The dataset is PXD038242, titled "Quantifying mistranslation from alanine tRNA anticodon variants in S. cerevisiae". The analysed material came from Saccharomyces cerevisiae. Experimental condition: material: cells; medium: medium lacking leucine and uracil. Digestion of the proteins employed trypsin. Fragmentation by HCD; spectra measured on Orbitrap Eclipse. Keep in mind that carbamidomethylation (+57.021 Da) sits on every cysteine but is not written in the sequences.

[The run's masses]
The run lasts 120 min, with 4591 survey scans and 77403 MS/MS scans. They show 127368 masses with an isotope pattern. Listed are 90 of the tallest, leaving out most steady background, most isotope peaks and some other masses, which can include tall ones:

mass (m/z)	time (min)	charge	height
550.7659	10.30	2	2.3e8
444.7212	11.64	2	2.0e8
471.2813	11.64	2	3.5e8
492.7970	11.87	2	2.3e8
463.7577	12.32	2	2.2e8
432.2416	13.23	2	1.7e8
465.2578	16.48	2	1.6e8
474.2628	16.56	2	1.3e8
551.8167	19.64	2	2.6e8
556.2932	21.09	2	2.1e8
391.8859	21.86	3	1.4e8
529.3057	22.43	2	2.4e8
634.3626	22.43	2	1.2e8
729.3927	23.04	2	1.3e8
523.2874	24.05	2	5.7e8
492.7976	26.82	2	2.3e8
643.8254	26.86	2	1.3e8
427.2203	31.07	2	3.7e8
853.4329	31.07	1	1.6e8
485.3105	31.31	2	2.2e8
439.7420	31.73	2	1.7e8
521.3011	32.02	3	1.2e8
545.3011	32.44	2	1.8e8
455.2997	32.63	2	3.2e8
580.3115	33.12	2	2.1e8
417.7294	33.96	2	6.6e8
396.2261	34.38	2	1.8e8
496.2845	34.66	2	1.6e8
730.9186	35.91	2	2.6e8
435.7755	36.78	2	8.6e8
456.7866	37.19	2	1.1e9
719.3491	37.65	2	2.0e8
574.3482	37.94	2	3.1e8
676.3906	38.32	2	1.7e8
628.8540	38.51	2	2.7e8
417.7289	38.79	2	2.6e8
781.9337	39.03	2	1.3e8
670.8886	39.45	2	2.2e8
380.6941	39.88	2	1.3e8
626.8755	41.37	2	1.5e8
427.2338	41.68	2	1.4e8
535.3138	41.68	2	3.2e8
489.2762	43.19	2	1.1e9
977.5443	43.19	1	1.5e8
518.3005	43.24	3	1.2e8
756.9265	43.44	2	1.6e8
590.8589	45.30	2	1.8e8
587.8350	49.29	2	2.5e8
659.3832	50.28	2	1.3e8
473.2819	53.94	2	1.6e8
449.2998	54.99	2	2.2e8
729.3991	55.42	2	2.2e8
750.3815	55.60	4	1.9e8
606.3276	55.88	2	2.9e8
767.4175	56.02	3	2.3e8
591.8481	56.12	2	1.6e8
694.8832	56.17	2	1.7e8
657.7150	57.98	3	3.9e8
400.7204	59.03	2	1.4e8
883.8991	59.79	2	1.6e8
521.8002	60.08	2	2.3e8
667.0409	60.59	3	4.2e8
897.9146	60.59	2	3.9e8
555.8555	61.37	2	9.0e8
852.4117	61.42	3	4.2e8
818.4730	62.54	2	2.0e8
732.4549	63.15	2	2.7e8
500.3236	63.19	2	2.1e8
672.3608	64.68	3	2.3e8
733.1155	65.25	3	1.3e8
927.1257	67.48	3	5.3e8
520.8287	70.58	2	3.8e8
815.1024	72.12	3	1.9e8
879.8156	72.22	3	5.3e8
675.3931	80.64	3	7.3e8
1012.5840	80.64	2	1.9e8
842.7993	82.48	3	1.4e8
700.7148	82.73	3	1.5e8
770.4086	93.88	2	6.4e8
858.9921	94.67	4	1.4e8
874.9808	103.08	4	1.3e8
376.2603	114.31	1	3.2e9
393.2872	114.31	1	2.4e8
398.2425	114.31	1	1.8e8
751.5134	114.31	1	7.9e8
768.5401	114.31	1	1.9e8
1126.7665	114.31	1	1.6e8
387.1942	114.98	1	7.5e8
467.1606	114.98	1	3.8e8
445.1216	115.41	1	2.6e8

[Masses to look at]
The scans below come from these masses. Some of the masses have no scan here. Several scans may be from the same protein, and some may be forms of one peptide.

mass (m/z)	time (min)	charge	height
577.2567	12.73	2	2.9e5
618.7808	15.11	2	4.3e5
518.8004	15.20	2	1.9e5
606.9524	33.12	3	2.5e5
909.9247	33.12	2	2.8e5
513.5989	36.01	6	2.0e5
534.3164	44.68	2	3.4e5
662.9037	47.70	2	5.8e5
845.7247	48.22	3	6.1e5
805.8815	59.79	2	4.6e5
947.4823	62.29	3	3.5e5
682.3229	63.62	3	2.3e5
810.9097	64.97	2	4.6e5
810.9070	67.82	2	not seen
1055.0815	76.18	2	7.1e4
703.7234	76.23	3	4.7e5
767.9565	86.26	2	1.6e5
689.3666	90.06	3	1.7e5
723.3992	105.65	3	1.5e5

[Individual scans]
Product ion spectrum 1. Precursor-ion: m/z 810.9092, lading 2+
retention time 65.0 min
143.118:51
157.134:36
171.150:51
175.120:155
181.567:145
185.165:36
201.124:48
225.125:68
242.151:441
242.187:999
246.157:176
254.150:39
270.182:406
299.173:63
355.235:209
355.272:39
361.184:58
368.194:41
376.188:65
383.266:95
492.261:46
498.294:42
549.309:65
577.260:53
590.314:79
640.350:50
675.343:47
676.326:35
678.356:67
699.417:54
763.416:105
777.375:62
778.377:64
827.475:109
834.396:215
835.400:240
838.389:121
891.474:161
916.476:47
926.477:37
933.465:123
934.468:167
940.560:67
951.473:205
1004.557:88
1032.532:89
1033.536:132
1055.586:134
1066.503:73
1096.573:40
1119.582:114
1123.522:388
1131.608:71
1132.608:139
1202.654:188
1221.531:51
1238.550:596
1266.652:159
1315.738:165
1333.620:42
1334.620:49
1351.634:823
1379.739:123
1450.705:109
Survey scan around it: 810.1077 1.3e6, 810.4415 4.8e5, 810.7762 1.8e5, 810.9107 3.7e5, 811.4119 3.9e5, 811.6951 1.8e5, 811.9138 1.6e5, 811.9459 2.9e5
Sequence: K(ac)VIDGDLCENFLR
Estimated confidence: 99%
Source protein: Pre-mRNA-splicing factor RSE1 (RSE1, Q04693)
What each peak is: a2 242.187 | y11 1351.634 | y10 1238.550 | b2 270.182 | y9 1123.522 | y7 951.473 | y1 175.120 | y7-H2O 933.465 | y6 838.389 | y12 1450.705 | b3 383.266 | y8 1066.503 | y5 678.356 | y10-NH3 1221.531 | a1 143.118 | b11 13C 1334.620 | b4 498.294 | b11 1333.620 | a3 355.272 | y11(2+) 676.326

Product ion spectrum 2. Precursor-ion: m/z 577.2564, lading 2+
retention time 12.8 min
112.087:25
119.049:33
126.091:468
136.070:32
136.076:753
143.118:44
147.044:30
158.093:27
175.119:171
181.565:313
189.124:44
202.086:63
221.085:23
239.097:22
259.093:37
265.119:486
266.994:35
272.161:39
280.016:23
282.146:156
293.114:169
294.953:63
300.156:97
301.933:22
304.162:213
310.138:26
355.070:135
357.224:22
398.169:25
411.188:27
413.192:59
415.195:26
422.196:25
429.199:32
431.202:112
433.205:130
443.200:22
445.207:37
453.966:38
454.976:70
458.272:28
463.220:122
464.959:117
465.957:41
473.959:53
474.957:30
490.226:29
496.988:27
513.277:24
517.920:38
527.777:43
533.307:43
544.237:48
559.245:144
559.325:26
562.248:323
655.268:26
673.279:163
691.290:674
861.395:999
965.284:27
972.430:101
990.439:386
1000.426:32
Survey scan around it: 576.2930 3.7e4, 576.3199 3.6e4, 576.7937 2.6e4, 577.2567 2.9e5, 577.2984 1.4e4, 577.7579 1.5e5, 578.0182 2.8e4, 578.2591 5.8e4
Sequence: YEK(ac)EEEER
Estimated confidence: 99%
Source protein: SIT4-associating protein SAP155 (SAP155, P43612)
What each peak is: y6 861.395 | imm. Y 136.076 | y5 691.290 | a2 265.119 | imm. K(ac)-NH3 126.091 | y7 990.439 | y4 562.248 | y2 304.162 | y1 175.119 | b2 293.114 | y5-H2O 673.279 | internal EK(ac)-H2O 282.146 | y3 433.205 | b3 463.220 | y6(2+) 431.202 | y7-H2O 972.430 | internal EK(ac) 300.156 | y4-H2O 544.237 | imm. K(ac) 143.118 | internal EK(ac)-CO 272.161 | b3-H2O 445.207 | internal EE 259.093 | internal EK(ac)E 429.199 | internal EK(ac)E-H2O 411.188 | y1-NH3 158.093 | y3-H2O 415.195 | imm. R-NH3 112.087 | y6-H2O(2+) 422.196

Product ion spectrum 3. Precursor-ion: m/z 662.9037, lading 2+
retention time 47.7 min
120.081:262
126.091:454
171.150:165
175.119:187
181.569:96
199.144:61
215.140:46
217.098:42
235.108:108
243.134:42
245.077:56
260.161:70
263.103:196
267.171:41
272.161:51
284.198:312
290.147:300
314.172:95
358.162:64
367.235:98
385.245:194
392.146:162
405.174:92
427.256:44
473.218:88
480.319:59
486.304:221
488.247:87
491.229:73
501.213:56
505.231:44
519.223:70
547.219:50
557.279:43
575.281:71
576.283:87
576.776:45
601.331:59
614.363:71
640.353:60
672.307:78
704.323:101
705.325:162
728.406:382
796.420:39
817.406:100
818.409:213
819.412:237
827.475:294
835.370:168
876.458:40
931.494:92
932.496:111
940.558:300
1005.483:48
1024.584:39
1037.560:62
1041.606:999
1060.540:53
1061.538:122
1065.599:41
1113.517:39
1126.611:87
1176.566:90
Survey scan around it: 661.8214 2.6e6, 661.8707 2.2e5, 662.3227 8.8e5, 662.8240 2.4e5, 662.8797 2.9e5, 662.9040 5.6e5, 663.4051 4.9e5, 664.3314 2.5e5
Sequence: LK(ac)TLVNQPLTR
Estimated confidence: 98%
Source protein: Pre-mRNA-splicing factor RSE1 (RSE1, Q04693)
What each peak is: y9 1041.606 | imm. K(ac)-NH3 126.091 | y6 728.406 | b2 284.198 | y8 940.558 | y7 827.475 | y4 486.304 | b3 385.245 | y1 175.119 | b3-H2O 367.235 | y5 614.363 | b4-H2O 480.319 | b2-NH3 267.171 | y9-NH3 1024.584

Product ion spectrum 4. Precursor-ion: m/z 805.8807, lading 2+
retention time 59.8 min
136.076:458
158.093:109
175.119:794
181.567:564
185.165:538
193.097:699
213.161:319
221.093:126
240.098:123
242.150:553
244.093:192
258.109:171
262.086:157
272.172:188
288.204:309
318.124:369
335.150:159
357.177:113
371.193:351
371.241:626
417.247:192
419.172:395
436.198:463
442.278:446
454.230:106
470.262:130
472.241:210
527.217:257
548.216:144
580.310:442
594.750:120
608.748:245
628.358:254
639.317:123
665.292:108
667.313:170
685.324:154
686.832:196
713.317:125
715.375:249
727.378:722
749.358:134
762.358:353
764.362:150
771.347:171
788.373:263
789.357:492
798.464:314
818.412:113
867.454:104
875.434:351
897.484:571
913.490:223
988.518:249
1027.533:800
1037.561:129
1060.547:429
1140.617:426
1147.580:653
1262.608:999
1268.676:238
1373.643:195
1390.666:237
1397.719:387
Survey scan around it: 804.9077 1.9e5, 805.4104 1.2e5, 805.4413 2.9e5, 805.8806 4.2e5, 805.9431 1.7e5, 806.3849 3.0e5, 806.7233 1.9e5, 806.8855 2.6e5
Sequence: GYQDSYK(ac)FYELR
Estimated confidence: 99%
Source protein: SIT4-associating protein SAP155 (SAP155, P43612)
What each peak is: y9 1262.608 | y1 175.119 | y5 727.378 | a2 193.097 | y8 1147.580 | y6 897.484 | imm. Y 136.076 | y4 580.310 | y7 1060.547 | y2 288.204 | y10 1390.666 | y10-H2O(2+) 686.832 | y10-NH3 1373.643 | y3 417.247 | b2 221.093 | y1-NH3 158.093

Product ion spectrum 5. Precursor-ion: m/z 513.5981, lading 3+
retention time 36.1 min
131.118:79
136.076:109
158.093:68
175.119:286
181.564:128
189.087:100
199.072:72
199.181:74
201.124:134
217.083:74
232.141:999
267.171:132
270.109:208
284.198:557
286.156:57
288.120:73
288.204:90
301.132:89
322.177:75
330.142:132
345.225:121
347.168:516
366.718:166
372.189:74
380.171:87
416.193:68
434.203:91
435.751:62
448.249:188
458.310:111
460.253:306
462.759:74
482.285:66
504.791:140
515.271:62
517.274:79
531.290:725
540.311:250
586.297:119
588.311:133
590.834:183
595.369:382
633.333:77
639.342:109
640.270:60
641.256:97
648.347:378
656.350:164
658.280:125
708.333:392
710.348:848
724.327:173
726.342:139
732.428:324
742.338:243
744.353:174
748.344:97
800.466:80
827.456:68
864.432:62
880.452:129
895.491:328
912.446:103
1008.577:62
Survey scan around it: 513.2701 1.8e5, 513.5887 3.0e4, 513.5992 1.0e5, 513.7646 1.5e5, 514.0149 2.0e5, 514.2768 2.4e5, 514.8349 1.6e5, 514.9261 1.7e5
Sequence: QADHLIICAGDK(ac)R
Estimated confidence: 70%
Source protein: Pre-mRNA-splicing factor RSE1 (RSE1, Q04693), if the peptide is right
What each peak is: y3 460.253 | y1 175.119 | y5 588.311 | y2 345.225 | y6 748.344 | y4 517.274 | y1-NH3 158.093

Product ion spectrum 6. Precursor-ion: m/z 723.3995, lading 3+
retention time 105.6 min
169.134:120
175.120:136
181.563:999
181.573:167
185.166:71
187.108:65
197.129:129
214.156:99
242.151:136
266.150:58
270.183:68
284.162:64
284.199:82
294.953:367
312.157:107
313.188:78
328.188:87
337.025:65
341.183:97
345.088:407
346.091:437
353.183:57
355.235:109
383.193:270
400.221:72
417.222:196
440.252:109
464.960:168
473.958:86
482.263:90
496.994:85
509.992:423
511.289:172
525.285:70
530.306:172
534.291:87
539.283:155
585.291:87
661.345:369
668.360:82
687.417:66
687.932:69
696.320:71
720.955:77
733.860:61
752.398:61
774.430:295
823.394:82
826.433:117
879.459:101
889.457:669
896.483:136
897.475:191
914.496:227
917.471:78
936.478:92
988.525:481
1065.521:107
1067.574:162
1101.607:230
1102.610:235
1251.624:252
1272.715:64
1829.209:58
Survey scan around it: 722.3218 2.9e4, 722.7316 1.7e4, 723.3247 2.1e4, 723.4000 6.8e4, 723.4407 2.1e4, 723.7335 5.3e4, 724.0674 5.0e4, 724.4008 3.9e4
Sequence: QLASPESIAK(ac)LVDIMINQR
Estimated confidence: 99%
Source protein: SIT4-associating protein SAP155 (SAP155, P43612)
What each peak is: y7 889.457 | y8 988.525 | y5 661.345 | y6 774.430 | b4-NH3 383.193 | y9 13C 1102.610 | y9 1101.607 | y3 417.222 | b9 897.475 | y4 530.306 | b10 1067.574 | b2 242.151 | y1 175.120 | b8 826.433 | internal IAK(ac) 355.235 | b9-H2O 879.459 | a2 214.156 | b10(2+) 534.291 | internal LVD 328.188 | internal PESIAK(ac) 668.360 | b3 313.188 | b4 400.221 | b7-NH3 696.320 | b10-H2O(2+) 525.285

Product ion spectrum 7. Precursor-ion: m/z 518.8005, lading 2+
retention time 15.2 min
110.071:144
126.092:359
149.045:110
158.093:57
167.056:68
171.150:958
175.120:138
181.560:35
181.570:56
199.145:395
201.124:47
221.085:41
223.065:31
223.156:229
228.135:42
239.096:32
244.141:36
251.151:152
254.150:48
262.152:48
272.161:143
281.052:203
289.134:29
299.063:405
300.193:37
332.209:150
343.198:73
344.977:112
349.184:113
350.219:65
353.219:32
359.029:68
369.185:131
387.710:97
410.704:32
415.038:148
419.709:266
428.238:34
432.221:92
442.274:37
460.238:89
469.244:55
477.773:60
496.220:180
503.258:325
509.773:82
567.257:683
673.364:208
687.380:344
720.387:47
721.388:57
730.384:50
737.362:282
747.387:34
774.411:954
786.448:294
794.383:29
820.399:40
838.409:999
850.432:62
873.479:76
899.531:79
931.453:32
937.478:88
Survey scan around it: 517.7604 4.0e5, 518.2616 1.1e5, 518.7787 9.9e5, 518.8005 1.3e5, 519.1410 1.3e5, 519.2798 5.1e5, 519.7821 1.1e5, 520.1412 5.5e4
Sequence: HIVPTGK(ac)SR
Estimated confidence: 99%
Source protein: Pre-mRNA-splicing factor RSE1 (RSE1, Q04693)
What each peak is: imm. K(ac)-NH3 126.092 | y6 687.380 | y7 786.448 | a2 223.156 | b2 251.151 | b3-H2O 332.209 | imm. H 110.071 | y1 175.120 | y8 899.531 | b3 350.219 | y1-NH3 158.093 | y2 262.152 | y2-H2O 244.141

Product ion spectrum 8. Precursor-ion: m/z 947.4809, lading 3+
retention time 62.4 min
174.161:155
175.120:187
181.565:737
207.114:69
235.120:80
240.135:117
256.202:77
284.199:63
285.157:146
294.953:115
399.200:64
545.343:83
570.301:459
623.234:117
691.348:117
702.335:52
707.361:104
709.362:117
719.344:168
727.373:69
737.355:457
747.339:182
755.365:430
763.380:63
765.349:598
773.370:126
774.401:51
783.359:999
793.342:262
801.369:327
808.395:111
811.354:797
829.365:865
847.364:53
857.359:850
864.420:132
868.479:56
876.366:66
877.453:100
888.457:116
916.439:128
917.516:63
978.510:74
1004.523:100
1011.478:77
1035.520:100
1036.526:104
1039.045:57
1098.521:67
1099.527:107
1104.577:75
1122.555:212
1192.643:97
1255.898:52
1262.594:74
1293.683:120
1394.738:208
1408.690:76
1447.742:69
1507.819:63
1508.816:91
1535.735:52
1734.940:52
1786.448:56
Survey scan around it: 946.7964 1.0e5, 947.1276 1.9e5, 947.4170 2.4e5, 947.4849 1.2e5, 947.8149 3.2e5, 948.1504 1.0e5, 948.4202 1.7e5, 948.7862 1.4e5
Sequence: K(ac)NNSDYDQVNLLTTTIK(ac)THPPSNR
Estimated confidence: 90%
Source protein: SIT4-associating protein SAP155 (SAP155, P43612)
What each peak is: y5 570.301 | y12 1394.738 | y1 175.120 | b2 285.157 | y11 1293.683 | y7 808.395 | y6 707.361 | y10 1192.643 | y13 13C 1508.816 | y8 978.510 | b3 399.200 | y16(2+) 917.516 | y13 1507.819 | y18(2+) 1039.045 | y15 1734.940

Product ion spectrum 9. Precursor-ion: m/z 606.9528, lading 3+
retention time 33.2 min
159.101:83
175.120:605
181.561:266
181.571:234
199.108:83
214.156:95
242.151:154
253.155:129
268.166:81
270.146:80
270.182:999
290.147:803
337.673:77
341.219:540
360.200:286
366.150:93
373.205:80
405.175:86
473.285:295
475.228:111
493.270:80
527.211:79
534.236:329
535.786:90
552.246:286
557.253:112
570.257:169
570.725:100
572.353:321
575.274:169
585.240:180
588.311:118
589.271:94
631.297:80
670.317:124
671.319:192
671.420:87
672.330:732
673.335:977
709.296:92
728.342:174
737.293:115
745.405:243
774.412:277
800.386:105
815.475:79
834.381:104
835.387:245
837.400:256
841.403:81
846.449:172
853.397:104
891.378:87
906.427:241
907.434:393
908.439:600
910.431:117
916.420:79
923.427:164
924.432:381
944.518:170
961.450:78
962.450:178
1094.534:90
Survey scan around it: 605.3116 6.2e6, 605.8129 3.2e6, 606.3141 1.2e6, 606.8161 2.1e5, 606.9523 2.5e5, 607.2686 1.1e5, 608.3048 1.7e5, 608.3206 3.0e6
Sequence: K(ac)EDDEEESGSVVLQGR
Estimated confidence: 90%
Source protein: Pre-mRNA-splicing factor RSE1 (RSE1, Q04693)
What each peak is: y1 175.120 | y5 572.353 | y4 473.285 | y3 360.200 | y6 671.420 | y8 815.475

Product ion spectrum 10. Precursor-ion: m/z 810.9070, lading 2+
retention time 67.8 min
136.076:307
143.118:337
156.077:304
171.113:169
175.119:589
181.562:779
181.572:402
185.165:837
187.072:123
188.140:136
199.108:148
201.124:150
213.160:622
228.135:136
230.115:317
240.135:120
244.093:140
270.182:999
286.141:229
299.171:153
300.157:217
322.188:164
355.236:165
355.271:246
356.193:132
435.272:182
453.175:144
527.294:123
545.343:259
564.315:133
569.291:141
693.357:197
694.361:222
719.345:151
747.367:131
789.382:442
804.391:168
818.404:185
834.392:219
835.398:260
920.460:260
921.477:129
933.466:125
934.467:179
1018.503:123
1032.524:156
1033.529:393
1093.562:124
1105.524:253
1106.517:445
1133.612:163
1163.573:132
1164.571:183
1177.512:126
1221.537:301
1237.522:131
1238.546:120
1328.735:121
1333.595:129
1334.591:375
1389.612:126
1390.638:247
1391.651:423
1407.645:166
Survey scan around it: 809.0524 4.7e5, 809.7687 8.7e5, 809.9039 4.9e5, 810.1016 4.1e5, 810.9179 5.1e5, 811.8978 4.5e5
The same precursor as scan 1, but 3 min later. The peaks in common include scan 1's b2, y1 and y10.
Sequence: K(ac)VIDGDLCENFLR
Estimated confidence: 90%
Source protein: Pre-mRNA-splicing factor RSE1 (RSE1, Q04693)
What each peak is: b2 270.182 | y1 175.119 | a1 143.118 | a3 355.271 | internal IDG 286.141 | y3 435.272 | y7-H2O 933.466 | y10 1238.546

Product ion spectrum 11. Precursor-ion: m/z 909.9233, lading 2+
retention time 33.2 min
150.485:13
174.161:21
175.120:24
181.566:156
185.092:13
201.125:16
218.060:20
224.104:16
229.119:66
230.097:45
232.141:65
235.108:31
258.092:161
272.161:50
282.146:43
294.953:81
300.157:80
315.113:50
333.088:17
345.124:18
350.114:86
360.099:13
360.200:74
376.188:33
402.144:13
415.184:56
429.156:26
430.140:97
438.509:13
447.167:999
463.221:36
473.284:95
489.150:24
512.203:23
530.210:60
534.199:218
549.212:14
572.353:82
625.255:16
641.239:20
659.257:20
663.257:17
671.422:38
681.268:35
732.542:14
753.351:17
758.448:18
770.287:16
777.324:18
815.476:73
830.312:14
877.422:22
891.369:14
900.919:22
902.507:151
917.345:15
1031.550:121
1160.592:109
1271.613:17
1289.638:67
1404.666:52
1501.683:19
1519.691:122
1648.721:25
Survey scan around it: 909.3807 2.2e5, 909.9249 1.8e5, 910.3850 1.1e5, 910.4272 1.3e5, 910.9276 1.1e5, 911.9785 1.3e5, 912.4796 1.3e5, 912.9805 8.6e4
The same neutral mass as scan 9, at another charge and at about the same time. Recurring here: scan 9's y1, y3, y4, y5, y6 and y8.
Sequence: K(ac)EDDEEESGSVVLQGR
Estimated confidence: 98%
Source protein: Pre-mRNA-splicing factor RSE1 (RSE1, Q04693)
What each peak is: y9 902.507 | y14 1519.691 | y10 1031.550 | y11 1160.592 | y4 473.284 | y5 572.353 | b2 300.157 | y3 360.200 | y8 815.476 | y12 1289.638 | y2 232.141 | b4 530.210 | b3 415.184 | y13 1404.666 | a2 272.161 | b2-H2O 282.146 | y6 671.422 | y15 1648.721 | y1 175.120 | internal EDDE 489.150 | b4-H2O 512.203 | prec-H2O(2+) 900.919 | b5-H2O 641.239 | b5 659.257 | y14-H2O 1501.683 | y7 758.448 | b6-H2O 770.287 | b7 917.345

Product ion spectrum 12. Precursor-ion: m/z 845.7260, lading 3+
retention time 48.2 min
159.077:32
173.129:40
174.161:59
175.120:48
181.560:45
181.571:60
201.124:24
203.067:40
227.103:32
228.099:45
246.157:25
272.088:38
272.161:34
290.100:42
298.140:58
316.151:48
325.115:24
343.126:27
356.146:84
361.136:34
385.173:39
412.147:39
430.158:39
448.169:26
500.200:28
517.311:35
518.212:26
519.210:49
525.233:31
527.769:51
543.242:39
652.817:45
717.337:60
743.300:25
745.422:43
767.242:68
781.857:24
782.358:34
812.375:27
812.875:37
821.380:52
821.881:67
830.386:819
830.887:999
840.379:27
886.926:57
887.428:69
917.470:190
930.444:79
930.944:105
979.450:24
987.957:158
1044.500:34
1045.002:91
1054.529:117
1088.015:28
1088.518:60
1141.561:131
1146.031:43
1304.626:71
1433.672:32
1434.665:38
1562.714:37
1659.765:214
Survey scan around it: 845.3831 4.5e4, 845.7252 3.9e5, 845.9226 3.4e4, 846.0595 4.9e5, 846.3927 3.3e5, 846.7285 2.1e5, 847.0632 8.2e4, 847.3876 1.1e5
Sequence: GTSDSLDSIPEEYSHGDEVK(ac)TAR
Estimated confidence: 99%
Source protein: SIT4-associating protein SAP155 (SAP155, P43612)
What each peak is: y14(2+) 13C 830.887 | y14(2+) 830.386 | y14 1659.765 | y8 917.470 | y17(2+) 987.957 | y10 1141.561 | y9 1054.529 | y16(2+) 13C 930.944 | internal PEE 356.146 | y16(2+) 930.444 | y11 1304.626 | y15(2+) 13C 887.428 | y14-H2O(2+) 13C 821.881 | y12(2+) 717.337 | y19(2+) 13C 1088.518 | internal DSL-H2O 298.140 | y15(2+) 886.926 | y14-H2O(2+) 821.380 | y9(2+) 527.769 | internal PEEY 519.210 | y1 175.120 | internal DSL 316.151 | b3-H2O 228.099 | y11(2+) 652.817 | y6 745.422 | internal SDS 290.100 | internal SD 203.067 | internal SL-CO 173.129 | b6-H2O 543.242 | b5-H2O 430.158 | internal SDS-H2O 272.088 | y12 13C 1434.665 | y13 1562.714 | y4 517.311 | internal K(ac)T 272.161 | b4 361.136 | y13(2+) 13C 782.358 | y18(2+) 1044.500 | y12 1433.672 | b2 159.077 | internal PE 227.103 | y19(2+) 1088.015 | b4-H2O 343.126 | b5 448.169 | internal PEEYSH 743.300 | y2 246.157 | y17-NH3(2+) 979.450 | internal SL 201.124 | y13(2+) 781.857

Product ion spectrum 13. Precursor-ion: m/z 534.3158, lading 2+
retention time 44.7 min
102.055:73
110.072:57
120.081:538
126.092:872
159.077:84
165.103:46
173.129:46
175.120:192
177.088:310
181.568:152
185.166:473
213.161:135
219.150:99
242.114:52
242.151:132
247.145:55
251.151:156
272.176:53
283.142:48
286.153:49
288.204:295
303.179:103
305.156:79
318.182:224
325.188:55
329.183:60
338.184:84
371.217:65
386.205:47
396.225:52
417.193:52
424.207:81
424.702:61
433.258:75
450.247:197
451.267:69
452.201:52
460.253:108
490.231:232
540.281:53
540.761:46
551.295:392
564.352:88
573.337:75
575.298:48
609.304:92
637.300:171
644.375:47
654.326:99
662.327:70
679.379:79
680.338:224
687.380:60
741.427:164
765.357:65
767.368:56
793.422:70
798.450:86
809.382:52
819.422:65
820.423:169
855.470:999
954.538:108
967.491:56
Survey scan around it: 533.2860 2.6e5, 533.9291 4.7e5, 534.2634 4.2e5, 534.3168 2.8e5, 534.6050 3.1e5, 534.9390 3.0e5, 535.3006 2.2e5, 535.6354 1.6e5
Sequence: IVGGPAIGDIR
Estimated confidence: 99%
Source protein: Uncharacterized protein YNL011C (YNL011C, P53980)
What each peak is: y9 855.470 | a2 185.166 | y2 288.204 | y1 175.120 | y7 741.427 | b2 213.161 | internal AIG 242.151 | y10 954.538 | y4 460.253 | y8 798.450 | y5 573.337 | y7(2+) 371.217 | internal GGPA 283.142 | y6 644.375 | y3-NH3 386.205

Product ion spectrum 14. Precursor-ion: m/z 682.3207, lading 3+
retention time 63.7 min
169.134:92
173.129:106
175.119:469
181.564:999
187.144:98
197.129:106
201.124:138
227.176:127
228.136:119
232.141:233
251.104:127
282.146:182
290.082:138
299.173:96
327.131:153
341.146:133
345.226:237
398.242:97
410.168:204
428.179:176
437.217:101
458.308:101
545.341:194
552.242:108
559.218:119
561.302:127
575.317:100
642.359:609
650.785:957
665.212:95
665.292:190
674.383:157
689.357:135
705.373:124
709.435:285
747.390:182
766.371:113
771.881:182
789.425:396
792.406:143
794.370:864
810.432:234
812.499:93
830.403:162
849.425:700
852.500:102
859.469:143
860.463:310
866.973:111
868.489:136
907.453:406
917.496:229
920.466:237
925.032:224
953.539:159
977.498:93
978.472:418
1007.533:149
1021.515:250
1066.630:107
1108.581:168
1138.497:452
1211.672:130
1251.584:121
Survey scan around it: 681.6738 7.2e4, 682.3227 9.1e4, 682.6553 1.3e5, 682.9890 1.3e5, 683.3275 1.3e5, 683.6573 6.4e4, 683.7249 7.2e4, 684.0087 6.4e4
Sequence: HGIEDEIICEGSCSILGR
Estimated confidence: 99%
Source protein: Pre-mRNA-splicing factor RSE1 (RSE1, Q04693)
What each peak is: b7 794.370 | y8 849.425 | y1 175.119 | y10 1138.497 | y9 978.472 | b8 907.453 | y3 345.226 | y2 232.141 | y5 545.341 | y7 792.406 | b6(2+) 341.146 | y6 705.373 | y11 1251.584 | a7 766.371 | b5 552.242 | b4 437.217 | y4 458.308

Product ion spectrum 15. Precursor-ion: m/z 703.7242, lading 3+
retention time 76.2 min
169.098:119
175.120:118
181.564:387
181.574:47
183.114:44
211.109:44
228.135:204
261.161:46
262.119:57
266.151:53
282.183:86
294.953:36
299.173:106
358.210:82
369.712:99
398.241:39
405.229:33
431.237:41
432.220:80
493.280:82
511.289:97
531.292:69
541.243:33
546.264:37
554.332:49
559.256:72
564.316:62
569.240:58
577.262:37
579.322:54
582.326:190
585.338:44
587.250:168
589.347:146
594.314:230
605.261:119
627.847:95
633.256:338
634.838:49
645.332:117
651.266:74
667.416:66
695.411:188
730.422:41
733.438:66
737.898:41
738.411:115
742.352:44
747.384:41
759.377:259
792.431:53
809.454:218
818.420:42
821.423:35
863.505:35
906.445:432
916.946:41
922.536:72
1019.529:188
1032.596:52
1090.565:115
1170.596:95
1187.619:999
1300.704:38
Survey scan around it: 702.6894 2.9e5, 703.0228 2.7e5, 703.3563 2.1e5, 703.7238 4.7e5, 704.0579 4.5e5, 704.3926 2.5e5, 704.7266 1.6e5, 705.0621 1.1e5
Sequence: INPSVGK(ac)AIPAIFNNVQER
Estimated confidence: 99%
Source protein: SIT4-associating protein SAP155 (SAP155, P43612)
What each peak is: y10 1187.619 | y7 906.445 | y6 759.377 | y10(2+) 594.314 | b8 809.454 | b2 228.135 | internal PSVGK(ac)A 582.326 | y8 1019.529 | internal PA 169.098 | y1 175.120 | y5 645.332 | y9 1090.565 | b7 738.411 | internal GK(ac)A 299.173 | b7(2+) 369.712 | b5 511.289 | y10-NH3 1170.596 | internal AIP 282.183 | b5-H2O 493.280 | y3 432.220 | b9 922.536 | y4 531.292 | internal FN 262.119 | b8-NH3 792.431 | y4(2+) 266.151 | internal IF 261.161 | y6-NH3 742.352 | b2-NH3 211.109 | internal VGK(ac)A 398.241 | y11 1300.704 | b8(2+) 405.229

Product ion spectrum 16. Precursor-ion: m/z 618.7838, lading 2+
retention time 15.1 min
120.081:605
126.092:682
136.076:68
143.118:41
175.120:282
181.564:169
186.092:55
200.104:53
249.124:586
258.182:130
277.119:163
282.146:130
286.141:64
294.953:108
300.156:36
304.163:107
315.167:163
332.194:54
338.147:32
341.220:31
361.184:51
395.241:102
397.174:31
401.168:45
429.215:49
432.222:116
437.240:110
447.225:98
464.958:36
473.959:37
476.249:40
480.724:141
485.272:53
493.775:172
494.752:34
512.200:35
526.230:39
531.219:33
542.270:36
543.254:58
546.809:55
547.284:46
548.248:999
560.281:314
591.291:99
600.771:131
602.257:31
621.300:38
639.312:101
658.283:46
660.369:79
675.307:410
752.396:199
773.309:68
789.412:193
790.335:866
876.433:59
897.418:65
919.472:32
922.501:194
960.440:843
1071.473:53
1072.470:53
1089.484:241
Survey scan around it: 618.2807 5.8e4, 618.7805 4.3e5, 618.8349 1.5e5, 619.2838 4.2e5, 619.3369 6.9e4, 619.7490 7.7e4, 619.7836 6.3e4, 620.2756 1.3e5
Sequence: FEK(ac)DDQQER
Estimated confidence: 99%
Source protein: SIT4-associating protein SAP155 (SAP155, P43612)
What each peak is: y6 790.335 | y7 960.440 | imm. K(ac)-NH3 126.092 | imm. F 120.081 | a2 249.124 | y5 675.307 | y4 560.281 | y1 175.120 | y8 1089.484 | b2 277.119 | y7(2+) 480.724 | internal EK(ac)-H2O 282.146 | y3 432.222 | y2 304.163 | b3 447.225 | y6-NH3 773.309 | internal K(ac)D 286.141 | y4-NH3 543.254 | y8-H2O 13C 1072.470 | y8-H2O 1071.473 | b3-H2O 429.215 | y5-NH3 658.283 | internal K(ac)DD 401.168 | imm. K(ac) 143.118 | internal EK(ac) 300.156 | y4-H2O 542.270

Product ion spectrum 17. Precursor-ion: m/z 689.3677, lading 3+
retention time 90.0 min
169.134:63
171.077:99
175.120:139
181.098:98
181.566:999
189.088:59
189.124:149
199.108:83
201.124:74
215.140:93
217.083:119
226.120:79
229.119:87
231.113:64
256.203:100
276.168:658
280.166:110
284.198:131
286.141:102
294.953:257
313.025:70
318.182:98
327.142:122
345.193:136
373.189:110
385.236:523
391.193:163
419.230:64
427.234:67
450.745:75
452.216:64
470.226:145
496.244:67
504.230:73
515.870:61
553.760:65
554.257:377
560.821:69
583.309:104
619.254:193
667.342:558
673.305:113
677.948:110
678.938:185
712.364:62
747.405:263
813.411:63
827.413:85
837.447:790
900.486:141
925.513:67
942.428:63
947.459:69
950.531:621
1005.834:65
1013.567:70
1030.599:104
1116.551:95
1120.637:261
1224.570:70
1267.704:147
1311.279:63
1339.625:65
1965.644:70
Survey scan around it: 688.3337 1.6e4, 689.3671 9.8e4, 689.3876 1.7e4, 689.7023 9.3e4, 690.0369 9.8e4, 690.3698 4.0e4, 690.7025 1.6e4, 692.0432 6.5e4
Sequence: TDPTVGDLFK(ac)IK(ac)LYDTR
Estimated confidence: 90%
Source protein: SIT4-associating protein SAP155 (SAP155, P43612)
What each peak is: y6 837.447 | y2 276.168 | y7 950.531 | y5 667.342 | y4 554.257 | y8 1120.637 | y3 391.193 | y9 1267.704 | internal PTVGD 470.226 | y1 175.120 | internal K(ac)I 284.198 | b2 217.083 | y3-H2O 373.189 | internal PTVGDL 583.309 | a3 286.141 | internal K(ac)I-CO 256.203 | internal PT-H2O 181.098 | internal FK(ac) 318.182 | b10 1116.551 | internal DL 229.119 | internal PT 199.108 | internal TV 201.124 | y8(2+) 560.821 | b5-H2O 496.244 | y15(2+) 925.513 | y6(2+) 419.230 | a2 189.088

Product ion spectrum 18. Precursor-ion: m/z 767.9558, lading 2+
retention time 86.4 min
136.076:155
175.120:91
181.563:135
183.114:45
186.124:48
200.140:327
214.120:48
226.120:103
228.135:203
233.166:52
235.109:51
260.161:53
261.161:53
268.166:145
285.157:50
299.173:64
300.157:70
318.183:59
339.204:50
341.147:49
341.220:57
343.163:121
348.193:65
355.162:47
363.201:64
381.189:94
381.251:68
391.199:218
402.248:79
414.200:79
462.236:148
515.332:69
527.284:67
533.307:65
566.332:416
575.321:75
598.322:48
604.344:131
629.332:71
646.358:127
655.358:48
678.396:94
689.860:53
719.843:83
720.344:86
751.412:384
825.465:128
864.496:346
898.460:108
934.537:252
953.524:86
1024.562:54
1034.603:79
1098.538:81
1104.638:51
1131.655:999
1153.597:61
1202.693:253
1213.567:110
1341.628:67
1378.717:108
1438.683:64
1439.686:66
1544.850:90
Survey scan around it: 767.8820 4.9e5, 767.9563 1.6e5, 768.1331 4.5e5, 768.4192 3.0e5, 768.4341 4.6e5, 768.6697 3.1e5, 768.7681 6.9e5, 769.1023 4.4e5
Sequence: FLGLK(ac)PVSLSYLR
Estimated confidence: 65%
Source protein: Pre-mRNA-splicing factor RSE1 (RSE1, Q04693), if the peptide is right
What each peak is: y8 934.537 | imm. Y 136.076 | y1 175.120 | b3 318.183 | b2 261.161 | a2 233.166 | y9 1104.638

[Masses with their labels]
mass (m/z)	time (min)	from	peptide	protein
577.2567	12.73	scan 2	YEK(ac)EEEER	SAP155
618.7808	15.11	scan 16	FEK(ac)DDQQER	SAP155
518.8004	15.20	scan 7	HIVPTGK(ac)SR	RSE1
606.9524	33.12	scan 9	K(ac)EDDEEESGSVVLQGR	RSE1
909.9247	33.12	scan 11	K(ac)EDDEEESGSVVLQGR	RSE1
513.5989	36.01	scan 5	QADHLIICAGDK(ac)R (uncertain)	RSE1, if the peptide is right
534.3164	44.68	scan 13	IVGGPAIGDIR	YNL011C
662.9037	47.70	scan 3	LK(ac)TLVNQPLTR	RSE1
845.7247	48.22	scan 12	GTSDSLDSIPEEYSHGDEVK(ac)TAR	SAP155
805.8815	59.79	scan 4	GYQDSYK(ac)FYELR	SAP155
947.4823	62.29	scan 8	K(ac)NNSDYDQVNLLTTTIK(ac)THPPSNR	SAP155
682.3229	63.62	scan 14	HGIEDEIICEGSCSILGR	RSE1
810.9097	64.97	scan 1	K(ac)VIDGDLCENFLR	RSE1
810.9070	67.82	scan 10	K(ac)VIDGDLCENFLR	RSE1
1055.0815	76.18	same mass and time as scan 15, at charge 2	INPSVGK(ac)AIPAIFNNVQER	SAP155
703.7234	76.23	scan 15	INPSVGK(ac)AIPAIFNNVQER	SAP155
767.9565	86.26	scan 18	FLGLK(ac)PVSLSYLR (uncertain)	RSE1, if the peptide is right
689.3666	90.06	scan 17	TDPTVGDLFK(ac)IK(ac)LYDTR	SAP155
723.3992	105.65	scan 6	QLASPESIAK(ac)LVDIMINQR	SAP155

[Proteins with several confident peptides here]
- Scans 1, 3, 7, 9, 10, 11 and 14: 5 peptides of Pre-mRNA-splicing factor RSE1 (RSE1, Q04693). These scans cover residues 171-181, 609-617, 1269-1302 and 1316-1328 of its 1361 residues. Scans 5 and 18 may belong here too.
- Scans 2, 4, 6, 8, 12, 15, 16 and 17: 8 peptides of SIT4-associating protein SAP155 (SAP155, P43612). These scans cover residues 32-73, 80-96, 446-464, 481-504, 668-684 and 777-788 of its 1002 residues.